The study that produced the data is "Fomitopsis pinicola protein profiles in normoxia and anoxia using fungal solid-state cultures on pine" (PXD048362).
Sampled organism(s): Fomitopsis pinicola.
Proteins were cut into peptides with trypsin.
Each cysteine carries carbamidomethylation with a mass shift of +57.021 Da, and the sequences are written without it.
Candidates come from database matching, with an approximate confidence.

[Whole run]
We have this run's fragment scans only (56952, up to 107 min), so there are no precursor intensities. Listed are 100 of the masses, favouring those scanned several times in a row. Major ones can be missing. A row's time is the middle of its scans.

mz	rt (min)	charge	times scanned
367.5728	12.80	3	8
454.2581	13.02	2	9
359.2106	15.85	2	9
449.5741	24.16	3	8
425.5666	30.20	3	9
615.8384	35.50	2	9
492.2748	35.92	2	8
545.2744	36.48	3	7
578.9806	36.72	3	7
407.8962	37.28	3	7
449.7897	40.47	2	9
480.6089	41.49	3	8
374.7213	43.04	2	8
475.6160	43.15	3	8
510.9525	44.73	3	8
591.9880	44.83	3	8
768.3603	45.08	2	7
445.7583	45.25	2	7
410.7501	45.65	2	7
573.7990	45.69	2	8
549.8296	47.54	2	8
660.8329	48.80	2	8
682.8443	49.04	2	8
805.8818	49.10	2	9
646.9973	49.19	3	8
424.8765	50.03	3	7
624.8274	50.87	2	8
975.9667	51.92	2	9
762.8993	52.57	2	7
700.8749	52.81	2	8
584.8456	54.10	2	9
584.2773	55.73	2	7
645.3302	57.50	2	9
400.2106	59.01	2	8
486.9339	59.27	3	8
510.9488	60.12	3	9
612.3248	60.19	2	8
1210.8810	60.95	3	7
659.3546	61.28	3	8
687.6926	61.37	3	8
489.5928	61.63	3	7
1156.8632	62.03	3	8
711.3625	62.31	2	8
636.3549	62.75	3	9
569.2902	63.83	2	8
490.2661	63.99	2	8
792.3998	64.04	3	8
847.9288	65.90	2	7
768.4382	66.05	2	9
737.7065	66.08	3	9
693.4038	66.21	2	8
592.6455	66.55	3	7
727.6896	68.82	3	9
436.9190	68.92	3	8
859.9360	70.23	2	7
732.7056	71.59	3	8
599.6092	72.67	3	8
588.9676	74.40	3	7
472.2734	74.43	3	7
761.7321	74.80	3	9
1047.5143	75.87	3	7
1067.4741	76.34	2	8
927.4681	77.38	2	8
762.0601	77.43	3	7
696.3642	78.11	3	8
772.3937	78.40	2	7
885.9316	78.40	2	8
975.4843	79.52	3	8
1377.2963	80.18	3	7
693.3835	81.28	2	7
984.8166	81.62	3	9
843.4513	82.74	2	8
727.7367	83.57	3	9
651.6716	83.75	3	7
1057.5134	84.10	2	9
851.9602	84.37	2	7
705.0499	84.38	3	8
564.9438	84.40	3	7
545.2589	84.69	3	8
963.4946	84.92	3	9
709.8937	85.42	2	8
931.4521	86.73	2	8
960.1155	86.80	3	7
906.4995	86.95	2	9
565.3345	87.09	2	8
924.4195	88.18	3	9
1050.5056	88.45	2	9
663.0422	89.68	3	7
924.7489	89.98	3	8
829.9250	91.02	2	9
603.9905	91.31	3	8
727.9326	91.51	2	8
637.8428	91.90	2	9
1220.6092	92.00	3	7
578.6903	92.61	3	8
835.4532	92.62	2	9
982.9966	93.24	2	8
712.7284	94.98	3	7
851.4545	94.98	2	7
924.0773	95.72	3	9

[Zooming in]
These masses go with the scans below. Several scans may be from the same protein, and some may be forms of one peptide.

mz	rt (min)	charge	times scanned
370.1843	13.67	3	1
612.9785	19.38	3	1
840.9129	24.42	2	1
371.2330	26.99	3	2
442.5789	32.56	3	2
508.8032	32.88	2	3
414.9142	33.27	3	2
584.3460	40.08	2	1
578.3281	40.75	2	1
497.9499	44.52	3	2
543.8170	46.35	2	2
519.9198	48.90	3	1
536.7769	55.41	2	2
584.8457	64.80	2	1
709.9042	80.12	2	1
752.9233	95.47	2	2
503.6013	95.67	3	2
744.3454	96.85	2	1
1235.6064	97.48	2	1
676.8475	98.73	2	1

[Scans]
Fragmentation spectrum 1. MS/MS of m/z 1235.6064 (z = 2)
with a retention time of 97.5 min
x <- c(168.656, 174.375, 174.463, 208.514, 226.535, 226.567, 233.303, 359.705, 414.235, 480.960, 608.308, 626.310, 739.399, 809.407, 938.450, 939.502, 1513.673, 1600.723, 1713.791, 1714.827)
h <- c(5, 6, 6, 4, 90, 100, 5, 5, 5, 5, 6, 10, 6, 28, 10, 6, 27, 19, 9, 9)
Suggested sequence: LDGGVTTLLSPWEYEPYSSVEK - 0.60
Protein: pectinesterase (FOMPIDRAFT_129155, S8E3J3, Fomitopsis schrenkii), if the peptide is right
Peak annotations: 809.41 y7 | 1600.72 y13 | 938.45 y8 | 739.40 b8-H2O

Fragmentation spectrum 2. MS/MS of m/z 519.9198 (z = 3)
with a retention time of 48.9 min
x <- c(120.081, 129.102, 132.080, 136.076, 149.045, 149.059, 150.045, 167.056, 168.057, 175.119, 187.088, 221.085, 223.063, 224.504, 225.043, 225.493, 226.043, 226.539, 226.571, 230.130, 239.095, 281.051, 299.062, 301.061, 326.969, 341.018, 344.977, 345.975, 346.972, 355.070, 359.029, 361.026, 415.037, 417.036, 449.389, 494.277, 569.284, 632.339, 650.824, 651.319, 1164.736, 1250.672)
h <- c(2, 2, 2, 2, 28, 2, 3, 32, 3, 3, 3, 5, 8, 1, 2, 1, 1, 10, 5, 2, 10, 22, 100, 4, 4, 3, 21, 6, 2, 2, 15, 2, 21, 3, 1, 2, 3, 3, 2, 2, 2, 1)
Suggested sequence: AWYGPDHVSLAADR - 0.90
Protein: Protein DOM34 homolog (FOMPIDRAFT_1115471, S8G023, Fomitopsis schrenkii)
Peak annotations: 569.28 y11²⁺ | 175.12 y1 | 632.34 y6 | 136.08 imm(Y) | 230.13 a2 | 650.82 y12²⁺

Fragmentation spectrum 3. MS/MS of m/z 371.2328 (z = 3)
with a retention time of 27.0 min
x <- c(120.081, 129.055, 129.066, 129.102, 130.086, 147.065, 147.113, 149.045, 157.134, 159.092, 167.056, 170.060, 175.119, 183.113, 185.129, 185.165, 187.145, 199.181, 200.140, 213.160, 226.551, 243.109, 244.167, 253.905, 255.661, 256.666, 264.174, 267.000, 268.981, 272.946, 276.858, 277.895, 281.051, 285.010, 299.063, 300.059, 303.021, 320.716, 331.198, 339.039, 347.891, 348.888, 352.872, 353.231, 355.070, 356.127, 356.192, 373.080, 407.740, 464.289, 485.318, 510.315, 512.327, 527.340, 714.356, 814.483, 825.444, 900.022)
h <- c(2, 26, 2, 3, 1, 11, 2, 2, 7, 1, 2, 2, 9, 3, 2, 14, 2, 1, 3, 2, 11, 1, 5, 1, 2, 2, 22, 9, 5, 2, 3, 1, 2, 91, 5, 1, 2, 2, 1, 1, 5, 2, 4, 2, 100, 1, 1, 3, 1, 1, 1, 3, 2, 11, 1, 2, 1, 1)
Suggested sequence: ALLNQLKSPK - 0.90
Protein: TATA-binding protein interacting (TIP20) domain-containing protein (FOMPIDRAFT_1061571, S8FI96, Fomitopsis schrenkii)
Peak annotations: 157.13 a2 | 244.17 y2 | 129.10 y1-H2O | 147.11 y1 | 814.48 y7 | 185.13 b2 | 331.20 y3 | 464.29 y8²⁺ | 130.09 y1-NH3 | 407.74 y7²⁺

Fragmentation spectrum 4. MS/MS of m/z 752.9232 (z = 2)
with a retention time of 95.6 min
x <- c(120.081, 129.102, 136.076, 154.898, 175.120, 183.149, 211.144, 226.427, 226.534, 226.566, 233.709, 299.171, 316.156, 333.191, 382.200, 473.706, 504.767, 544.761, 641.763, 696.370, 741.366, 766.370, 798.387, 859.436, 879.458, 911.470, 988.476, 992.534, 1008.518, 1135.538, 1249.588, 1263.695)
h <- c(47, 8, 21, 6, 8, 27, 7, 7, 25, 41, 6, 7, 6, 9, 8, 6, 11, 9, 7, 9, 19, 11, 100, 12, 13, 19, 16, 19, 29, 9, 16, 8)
Suggested sequence: GAIGTLLISDELFR - 0.90
Protein: Protein DOM34 homolog (FOMPIDRAFT_1115471, S8G023, Fomitopsis schrenkii)
Peak annotations: 120.08 imm(F) | 992.53 y8 | 879.46 y7 | 766.37 y6 | 175.12 y1 | 1263.70 y11 | 299.17 b4
Looks chimeric with: KYGISFYEFNPLGGGFFTGR [z=3] - 696.37 b6 | 741.37 y7 | 798.39 y8 | 859.44 b7 | 911.47 y9 | 988.48 b8 | 1135.54 b9 | 1249.59 b10

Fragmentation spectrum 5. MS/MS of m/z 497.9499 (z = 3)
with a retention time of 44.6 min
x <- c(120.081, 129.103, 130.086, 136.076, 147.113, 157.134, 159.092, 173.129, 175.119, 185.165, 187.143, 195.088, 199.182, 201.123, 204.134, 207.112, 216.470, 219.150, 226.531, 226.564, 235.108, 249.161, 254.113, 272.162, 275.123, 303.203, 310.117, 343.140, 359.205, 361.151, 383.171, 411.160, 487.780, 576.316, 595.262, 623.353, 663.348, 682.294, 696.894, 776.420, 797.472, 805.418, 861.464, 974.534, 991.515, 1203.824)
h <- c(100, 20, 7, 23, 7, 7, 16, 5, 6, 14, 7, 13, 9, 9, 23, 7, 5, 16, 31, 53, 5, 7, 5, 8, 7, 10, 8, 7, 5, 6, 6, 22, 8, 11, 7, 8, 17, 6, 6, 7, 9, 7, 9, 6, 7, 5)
Suggested sequence: VFSALLNTM(ox)RPVK - 0.90
Protein: TATA-binding protein interacting (TIP20) domain-containing protein (FOMPIDRAFT_1061571, S8FI96, Fomitopsis schrenkii)
Peak annotations: 120.08 imm(F) | 129.10 y1-H2O | 219.15 a2 | 861.46 y7 | 272.16 int. SAL | 487.78 y8²⁺ | 623.35 y11²⁺ | 130.09 y1-NH3 | 147.11 y1 | 974.53 y8 | 696.89 y12²⁺
Looks chimeric with: GHDTPSSFSSWVGK [z=3] - 195.09 b2 | 204.13 y2 | 303.20 y3 | 310.12 b3 | 411.16 b4 | 576.32 y5 | 663.35 y6

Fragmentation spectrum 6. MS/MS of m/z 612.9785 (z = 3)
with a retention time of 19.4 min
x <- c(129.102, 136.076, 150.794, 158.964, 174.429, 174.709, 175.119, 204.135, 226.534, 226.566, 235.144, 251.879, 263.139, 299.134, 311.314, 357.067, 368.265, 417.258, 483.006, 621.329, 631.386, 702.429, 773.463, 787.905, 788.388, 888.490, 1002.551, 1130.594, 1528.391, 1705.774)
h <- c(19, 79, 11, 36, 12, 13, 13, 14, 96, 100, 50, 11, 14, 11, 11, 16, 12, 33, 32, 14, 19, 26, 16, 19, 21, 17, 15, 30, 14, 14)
Suggested sequence: VYGSTAQQNDAATIGGKR - 0.99
Protein: TATA-binding protein interacting (TIP20) domain-containing protein (FOMPIDRAFT_1061571, S8FI96, Fomitopsis schrenkii)
Peak annotations: 136.08 imm(Y) | 235.14 a2 | 417.26 y4 | 1130.59 y11 | 702.43 y7 | 631.39 y6 | 787.91 y16²⁺ | 888.49 y9 | 773.46 y8 | 263.14 b2 | 175.12 y1

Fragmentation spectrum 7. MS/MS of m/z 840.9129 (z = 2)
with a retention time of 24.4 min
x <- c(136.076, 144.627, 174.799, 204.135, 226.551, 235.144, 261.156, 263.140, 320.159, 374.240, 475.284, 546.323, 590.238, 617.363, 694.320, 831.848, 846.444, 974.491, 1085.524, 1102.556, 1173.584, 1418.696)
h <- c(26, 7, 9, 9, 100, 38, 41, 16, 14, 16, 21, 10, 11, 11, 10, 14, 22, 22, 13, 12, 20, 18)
Compared with scan 6, the neutral mass is about 156.10 Da lighter. The peaks in common include that scan's b2. Moved by the same mass: scan 6's y4 to 261.16 (y3 here), y6 to 475.28 (y5 here), y7 to 546.32 (y6 here), y8 to 617.36 (y7 here), y11 to 974.49 (y10 here).
Suggested sequence: VYGSTAQQNDAATIGGK - 0.99
Protein: TATA-binding protein interacting (TIP20) domain-containing protein (FOMPIDRAFT_1061571, S8FI96, Fomitopsis schrenkii)
Peak annotations: 261.16 y3 | 235.14 a2 | 136.08 imm(Y) | 974.49 y10 | 846.44 y9 | 475.28 y5 | 1173.58 y12 | 1418.70 y15 | 263.14 b2 | 374.24 y4 | 320.16 b3 | 1085.52 y11-NH3 | 1102.56 y11 | 617.36 y7 | 546.32 y6 | 204.14 y2

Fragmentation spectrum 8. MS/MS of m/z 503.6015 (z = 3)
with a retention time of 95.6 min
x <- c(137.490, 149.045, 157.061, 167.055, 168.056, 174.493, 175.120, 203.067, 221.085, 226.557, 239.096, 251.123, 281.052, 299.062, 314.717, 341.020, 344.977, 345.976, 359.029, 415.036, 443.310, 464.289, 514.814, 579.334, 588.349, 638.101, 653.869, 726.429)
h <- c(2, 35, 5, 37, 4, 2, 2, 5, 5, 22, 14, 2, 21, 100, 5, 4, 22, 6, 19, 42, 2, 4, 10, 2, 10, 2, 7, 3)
Suggested sequence: SDMFTALDALLRR - 0.90
Protein: TATA-binding protein interacting (TIP20) domain-containing protein (FOMPIDRAFT_1061571, S8FI96, Fomitopsis schrenkii)
Peak annotations: 588.35 y10²⁺ | 514.81 y9²⁺ | 653.87 y11²⁺ | 314.72 y5²⁺ | 203.07 b2 | 464.29 y8²⁺ | 726.43 y6-NH3 | 175.12 y1

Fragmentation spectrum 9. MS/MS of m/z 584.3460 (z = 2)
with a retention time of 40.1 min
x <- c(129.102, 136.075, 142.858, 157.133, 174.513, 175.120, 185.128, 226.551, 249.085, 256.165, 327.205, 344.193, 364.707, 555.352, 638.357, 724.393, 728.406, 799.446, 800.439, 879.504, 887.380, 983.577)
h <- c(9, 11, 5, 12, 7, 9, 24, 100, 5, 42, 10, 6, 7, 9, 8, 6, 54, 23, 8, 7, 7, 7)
Suggested sequence: LAALAPTAVANR - 0.90
Protein: TATA-binding protein interacting (TIP20) domain-containing protein (FOMPIDRAFT_1061571, S8FI96, Fomitopsis schrenkii)
Peak annotations: 728.41 y7 | 256.17 b3 | 185.13 b2 | 799.45 y8 | 157.13 a2 | 327.21 int. AALA | 175.12 y1 | 364.71 y7²⁺ | 983.58 y10

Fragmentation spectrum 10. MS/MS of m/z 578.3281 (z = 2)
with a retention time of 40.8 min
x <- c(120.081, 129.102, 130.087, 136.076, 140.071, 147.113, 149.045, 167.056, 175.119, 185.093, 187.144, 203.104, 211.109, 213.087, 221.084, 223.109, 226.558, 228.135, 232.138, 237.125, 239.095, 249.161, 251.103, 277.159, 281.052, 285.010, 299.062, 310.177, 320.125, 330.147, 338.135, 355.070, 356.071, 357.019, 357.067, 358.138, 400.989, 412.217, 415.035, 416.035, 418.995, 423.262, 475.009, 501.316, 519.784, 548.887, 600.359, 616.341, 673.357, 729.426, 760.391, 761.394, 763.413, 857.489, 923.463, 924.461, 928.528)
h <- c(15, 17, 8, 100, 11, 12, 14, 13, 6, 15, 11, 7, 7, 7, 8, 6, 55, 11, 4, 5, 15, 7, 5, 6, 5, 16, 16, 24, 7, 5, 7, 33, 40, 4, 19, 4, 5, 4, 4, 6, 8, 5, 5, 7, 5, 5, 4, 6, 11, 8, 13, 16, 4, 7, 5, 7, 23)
Suggested sequence: VQAQLDAVVGR - 0.90
Protein: Cytochrome P450 (FOMPIDRAFT_1054643, S8F7S9, Fomitopsis schrenkii)
Peak annotations: 928.53 y9 | 228.14 b2 | 729.43 y7 | 211.11 b2-NH3 | 501.32 y5 | 857.49 y8 | 616.34 y6 | 175.12 y1 | 519.78 y10-H2O²⁺ | 232.14 y2

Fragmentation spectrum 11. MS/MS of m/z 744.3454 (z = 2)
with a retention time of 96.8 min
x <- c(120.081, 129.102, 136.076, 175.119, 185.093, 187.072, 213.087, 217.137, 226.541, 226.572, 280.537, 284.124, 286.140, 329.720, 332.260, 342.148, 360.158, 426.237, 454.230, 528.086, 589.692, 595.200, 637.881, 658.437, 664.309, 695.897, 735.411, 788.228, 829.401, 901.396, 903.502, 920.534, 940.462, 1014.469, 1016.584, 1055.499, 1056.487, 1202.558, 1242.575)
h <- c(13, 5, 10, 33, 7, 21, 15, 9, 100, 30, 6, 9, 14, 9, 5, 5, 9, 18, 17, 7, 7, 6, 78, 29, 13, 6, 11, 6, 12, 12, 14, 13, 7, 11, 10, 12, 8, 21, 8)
Suggested sequence: DAVFDYIMAEASR - 0.99
Protein: Protein DOM34 homolog (FOMPIDRAFT_1115471, S8G023, Fomitopsis schrenkii)
Peak annotations: 175.12 y1 | 187.07 b2 | 1202.56 y10 | 286.14 b3 | 120.08 imm(F) | 664.31 y6 | 1055.50 y9 | 136.08 imm(Y) | 940.46 y8

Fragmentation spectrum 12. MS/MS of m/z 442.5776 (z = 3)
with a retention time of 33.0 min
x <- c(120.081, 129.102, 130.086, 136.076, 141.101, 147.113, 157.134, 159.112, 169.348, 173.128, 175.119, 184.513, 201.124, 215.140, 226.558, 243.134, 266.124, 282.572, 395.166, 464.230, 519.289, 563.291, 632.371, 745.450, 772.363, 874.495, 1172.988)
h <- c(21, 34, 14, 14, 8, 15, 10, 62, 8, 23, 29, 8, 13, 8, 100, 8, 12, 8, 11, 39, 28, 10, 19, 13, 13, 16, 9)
Suggested sequence: SVAGHEILSGSLR - 0.90
Protein: Cytochrome P450 (FOMPIDRAFT_1054643, S8F7S9, Fomitopsis schrenkii)
Peak annotations: 159.11 a2 | 175.12 y1 | 519.29 y5 | 632.37 y6 | 874.50 y8 | 745.45 y7 | 266.12 int. AGH | 395.17 int. AGHE

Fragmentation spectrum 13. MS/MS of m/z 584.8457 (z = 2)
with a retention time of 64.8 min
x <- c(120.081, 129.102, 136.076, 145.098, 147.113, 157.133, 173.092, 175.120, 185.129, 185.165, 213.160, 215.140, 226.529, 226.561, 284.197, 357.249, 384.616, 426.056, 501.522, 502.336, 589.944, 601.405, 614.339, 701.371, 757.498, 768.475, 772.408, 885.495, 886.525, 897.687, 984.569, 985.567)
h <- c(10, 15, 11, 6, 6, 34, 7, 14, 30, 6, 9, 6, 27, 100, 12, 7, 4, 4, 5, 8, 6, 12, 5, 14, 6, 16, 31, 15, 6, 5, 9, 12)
Suggested sequence: AIVIASPGWVR - 0.99
Protein: Protein DOM34 homolog (FOMPIDRAFT_1115471, S8G023, Fomitopsis schrenkii)
Peak annotations: 157.13 a2 | 772.41 y7 | 185.13 b2 | 885.50 y8 | 701.37 y6 | 175.12 y1 | 284.20 b3 | 984.57 y9 | 614.34 y5

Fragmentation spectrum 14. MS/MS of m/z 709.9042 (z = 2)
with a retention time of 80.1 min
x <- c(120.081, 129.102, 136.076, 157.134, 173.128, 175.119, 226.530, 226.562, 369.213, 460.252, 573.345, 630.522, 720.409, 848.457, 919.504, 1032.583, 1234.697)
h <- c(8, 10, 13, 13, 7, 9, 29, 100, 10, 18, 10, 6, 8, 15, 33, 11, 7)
Suggested sequence: AITTLAQFLPSTR - 0.99
Protein: TATA-binding protein interacting (TIP20) domain-containing protein (FOMPIDRAFT_1061571, S8FI96, Fomitopsis schrenkii)
Peak annotations: 919.50 y8 | 460.25 y4 | 848.46 y7 | 157.13 a2 | 1032.58 y9 | 369.21 b4-H2O | 573.35 y5 | 175.12 y1 | 120.08 imm(F) | 720.41 y6 | 1234.70 y11

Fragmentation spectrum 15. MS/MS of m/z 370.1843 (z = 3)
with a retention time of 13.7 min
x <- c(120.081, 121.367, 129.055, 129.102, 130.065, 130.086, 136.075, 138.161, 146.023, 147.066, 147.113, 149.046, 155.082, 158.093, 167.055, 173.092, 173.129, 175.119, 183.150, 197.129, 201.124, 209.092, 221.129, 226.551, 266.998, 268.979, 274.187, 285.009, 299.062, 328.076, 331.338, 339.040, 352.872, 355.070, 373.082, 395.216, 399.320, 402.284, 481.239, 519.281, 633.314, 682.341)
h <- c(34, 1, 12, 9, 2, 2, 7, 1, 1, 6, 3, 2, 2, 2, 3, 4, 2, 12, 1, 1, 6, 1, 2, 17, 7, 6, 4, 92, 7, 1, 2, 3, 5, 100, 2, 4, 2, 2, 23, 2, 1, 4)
Suggested sequence: FGDREETVR - 0.99
Protein: TATA-binding protein interacting (TIP20) domain-containing protein (FOMPIDRAFT_1061571, S8FI96, Fomitopsis schrenkii)
Peak annotations: 120.08 imm(F) | 481.24 y8²⁺ | 175.12 y1 | 274.19 y2 | 395.22 y6²⁺ | 158.09 y1-NH3 | 633.31 y5

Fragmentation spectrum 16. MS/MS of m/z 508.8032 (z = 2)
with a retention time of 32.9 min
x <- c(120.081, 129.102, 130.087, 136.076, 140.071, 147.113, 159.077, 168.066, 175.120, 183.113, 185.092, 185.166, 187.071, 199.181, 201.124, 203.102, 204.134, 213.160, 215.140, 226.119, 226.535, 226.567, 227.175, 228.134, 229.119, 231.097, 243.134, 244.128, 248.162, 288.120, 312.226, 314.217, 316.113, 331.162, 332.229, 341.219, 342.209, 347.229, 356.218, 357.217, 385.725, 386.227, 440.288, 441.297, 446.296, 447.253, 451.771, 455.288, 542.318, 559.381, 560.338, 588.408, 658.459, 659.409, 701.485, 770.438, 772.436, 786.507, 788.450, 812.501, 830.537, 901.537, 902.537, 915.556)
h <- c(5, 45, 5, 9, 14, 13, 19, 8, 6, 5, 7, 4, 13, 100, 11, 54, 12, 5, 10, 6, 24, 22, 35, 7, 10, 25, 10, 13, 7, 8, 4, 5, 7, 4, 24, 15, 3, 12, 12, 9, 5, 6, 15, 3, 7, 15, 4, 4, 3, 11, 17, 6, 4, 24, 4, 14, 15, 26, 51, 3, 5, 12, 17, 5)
Suggested sequence: TEGAVLVVTK - 0.99
Protein: TATA-binding protein interacting (TIP20) domain-containing protein (FOMPIDRAFT_1061571, S8FI96, Fomitopsis schrenkii)
Peak annotations: 203.10 a2 | 129.10 y1-H2O | 786.51 y8 | 231.10 b2 | 147.11 y1 | 347.23 y3 | 559.38 y5 | 288.12 b3 | 248.16 y2 | 446.30 y4 | 130.09 y1-NH3 | 915.56 y9 | 658.46 y6

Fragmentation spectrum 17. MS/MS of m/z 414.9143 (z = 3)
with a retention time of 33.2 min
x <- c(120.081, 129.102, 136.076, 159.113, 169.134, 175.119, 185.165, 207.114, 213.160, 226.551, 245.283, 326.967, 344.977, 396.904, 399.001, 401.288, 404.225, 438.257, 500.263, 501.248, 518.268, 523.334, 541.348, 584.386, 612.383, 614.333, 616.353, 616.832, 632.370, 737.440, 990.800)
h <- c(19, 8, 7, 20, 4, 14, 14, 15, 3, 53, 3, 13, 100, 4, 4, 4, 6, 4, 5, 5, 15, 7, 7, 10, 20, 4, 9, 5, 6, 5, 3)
Suggested sequence: RLALSALNSAAR - 0.90
Protein: TATA-binding protein interacting (TIP20) domain-containing protein (FOMPIDRAFT_1061571, S8FI96, Fomitopsis schrenkii)
Peak annotations: 612.38 b6 | 518.27 y5 | 175.12 y1 | 584.39 a6 | 541.35 b5 | 523.33 b5-H2O | 404.23 y4 | 500.26 y5-H2O

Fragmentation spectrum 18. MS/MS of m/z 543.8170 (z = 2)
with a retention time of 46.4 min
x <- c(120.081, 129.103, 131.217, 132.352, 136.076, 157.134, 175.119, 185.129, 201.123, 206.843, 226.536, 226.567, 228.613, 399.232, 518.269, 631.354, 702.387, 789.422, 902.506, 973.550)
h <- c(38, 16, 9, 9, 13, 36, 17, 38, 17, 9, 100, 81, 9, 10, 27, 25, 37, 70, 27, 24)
Suggested sequence: LALSALNSAAR - 0.99
Protein: TATA-binding protein interacting (TIP20) domain-containing protein (FOMPIDRAFT_1061571, S8FI96, Fomitopsis schrenkii)
Peak annotations: 789.42 y8 | 185.13 b2 | 702.39 y7 | 157.13 a2 | 518.27 y5 | 902.51 y9 | 631.35 y6 | 973.55 y10 | 175.12 y1 | 201.12 int. LS

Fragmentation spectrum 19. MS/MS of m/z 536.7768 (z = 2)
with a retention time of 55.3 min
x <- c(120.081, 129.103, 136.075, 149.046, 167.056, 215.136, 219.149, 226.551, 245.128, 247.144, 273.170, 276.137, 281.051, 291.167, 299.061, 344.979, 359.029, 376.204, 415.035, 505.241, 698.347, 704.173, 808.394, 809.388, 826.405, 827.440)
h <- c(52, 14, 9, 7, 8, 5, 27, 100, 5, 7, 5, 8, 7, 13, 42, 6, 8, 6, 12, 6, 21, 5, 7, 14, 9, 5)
Suggested sequence: VFQYPFSGK - 0.90
Protein: pectinesterase (FOMPIDRAFT_129155, S8E3J3, Fomitopsis schrenkii)
Peak annotations: 120.08 imm(F) | 219.15 a2 | 698.35 y6 | 129.10 y1-H2O | 809.39 y7-NH3 | 291.17 y3 | 826.41 y7 | 136.08 imm(Y) | 247.14 b2 | 808.39 y7-H2O

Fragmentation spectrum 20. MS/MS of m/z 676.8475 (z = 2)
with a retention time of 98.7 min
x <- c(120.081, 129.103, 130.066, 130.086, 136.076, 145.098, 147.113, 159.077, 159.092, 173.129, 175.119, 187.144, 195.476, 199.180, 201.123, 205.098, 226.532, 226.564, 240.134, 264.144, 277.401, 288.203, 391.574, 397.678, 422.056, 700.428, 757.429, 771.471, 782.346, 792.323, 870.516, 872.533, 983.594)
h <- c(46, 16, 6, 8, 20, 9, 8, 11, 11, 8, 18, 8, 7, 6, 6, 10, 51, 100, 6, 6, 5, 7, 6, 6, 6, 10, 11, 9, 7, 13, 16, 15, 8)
Suggested sequence: SDMFTALDALLR - 0.90
Protein: TATA-binding protein interacting (TIP20) domain-containing protein (FOMPIDRAFT_1061571, S8FI96, Fomitopsis schrenkii)
Peak annotations: 120.08 imm(F) | 175.12 y1 | 700.43 y6 | 771.47 y7 | 288.20 y2

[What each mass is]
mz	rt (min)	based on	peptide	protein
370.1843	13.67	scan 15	FGDREETVR	TATA-binding protein interacting (TIP20) domain-containing protein (S8FI96)
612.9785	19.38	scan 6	VYGSTAQQNDAATIGGKR	TATA-binding protein interacting (TIP20) domain-containing protein (S8FI96)
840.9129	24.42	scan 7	VYGSTAQQNDAATIGGK	TATA-binding protein interacting (TIP20) domain-containing protein (S8FI96)
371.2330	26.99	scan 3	ALLNQLKSPK	TATA-binding protein interacting (TIP20) domain-containing protein (S8FI96)
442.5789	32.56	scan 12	SVAGHEILSGSLR	Cytochrome P450 (S8F7S9)
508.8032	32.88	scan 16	TEGAVLVVTK	TATA-binding protein interacting (TIP20) domain-containing protein (S8FI96)
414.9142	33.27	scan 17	RLALSALNSAAR	TATA-binding protein interacting (TIP20) domain-containing protein (S8FI96)
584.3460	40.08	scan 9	LAALAPTAVANR	TATA-binding protein interacting (TIP20) domain-containing protein (S8FI96)
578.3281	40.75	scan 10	VQAQLDAVVGR	Cytochrome P450 (S8F7S9)
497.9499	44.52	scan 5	VFSALLNTM(ox)RPVK	TATA-binding protein interacting (TIP20) domain-containing protein (S8FI96)
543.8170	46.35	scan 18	LALSALNSAAR	TATA-binding protein interacting (TIP20) domain-containing protein (S8FI96)
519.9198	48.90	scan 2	AWYGPDHVSLAADR	Protein DOM34 homolog (S8G023)
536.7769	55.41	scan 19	VFQYPFSGK	pectinesterase (S8E3J3)
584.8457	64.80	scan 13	AIVIASPGWVR	Protein DOM34 homolog (S8G023)
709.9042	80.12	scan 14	AITTLAQFLPSTR	TATA-binding protein interacting (TIP20) domain-containing protein (S8FI96)
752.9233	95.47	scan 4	GAIGTLLISDELFR	Protein DOM34 homolog (S8G023)
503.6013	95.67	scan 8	SDMFTALDALLRR	TATA-binding protein interacting (TIP20) domain-containing protein (S8FI96)
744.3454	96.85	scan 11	DAVFDYIMAEASR	Protein DOM34 homolog (S8G023)
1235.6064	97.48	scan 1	LDGGVTTLLSPWEYEPYSSVEK (uncertain)	pectinesterase (S8E3J3), if the peptide is right
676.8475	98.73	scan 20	SDMFTALDALLR	TATA-binding protein interacting (TIP20) domain-containing protein (S8FI96)

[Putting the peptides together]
- Scans 2, 4, 11 and 13: 4 peptides of Protein DOM34 homolog (FOMPIDRAFT_1115471, S8G023, Fomitopsis schrenkii). These scans cover residues 223-246 and 311-338 of its 420 residues.
- Scans 3, 5, 6, 7, 8, 9, 14, 15, 16, 17, 18 and 20: 12 peptides of TATA-binding protein interacting (TIP20) domain-containing protein (FOMPIDRAFT_1061571, S8FI96, Fomitopsis schrenkii). These scans cover residues 196-208, 382-390, 406-423, 450-459, 558-570, 632-641, 673-685, 1025-1036 and 1132-1143 of its 1221 residues.
- Scans 10 and 12: 2 peptides of Cytochrome P450 (FOMPIDRAFT_1054643, S8F7S9, Fomitopsis schrenkii). These scans cover residues 103-115 and 318-328 of its 497 residues.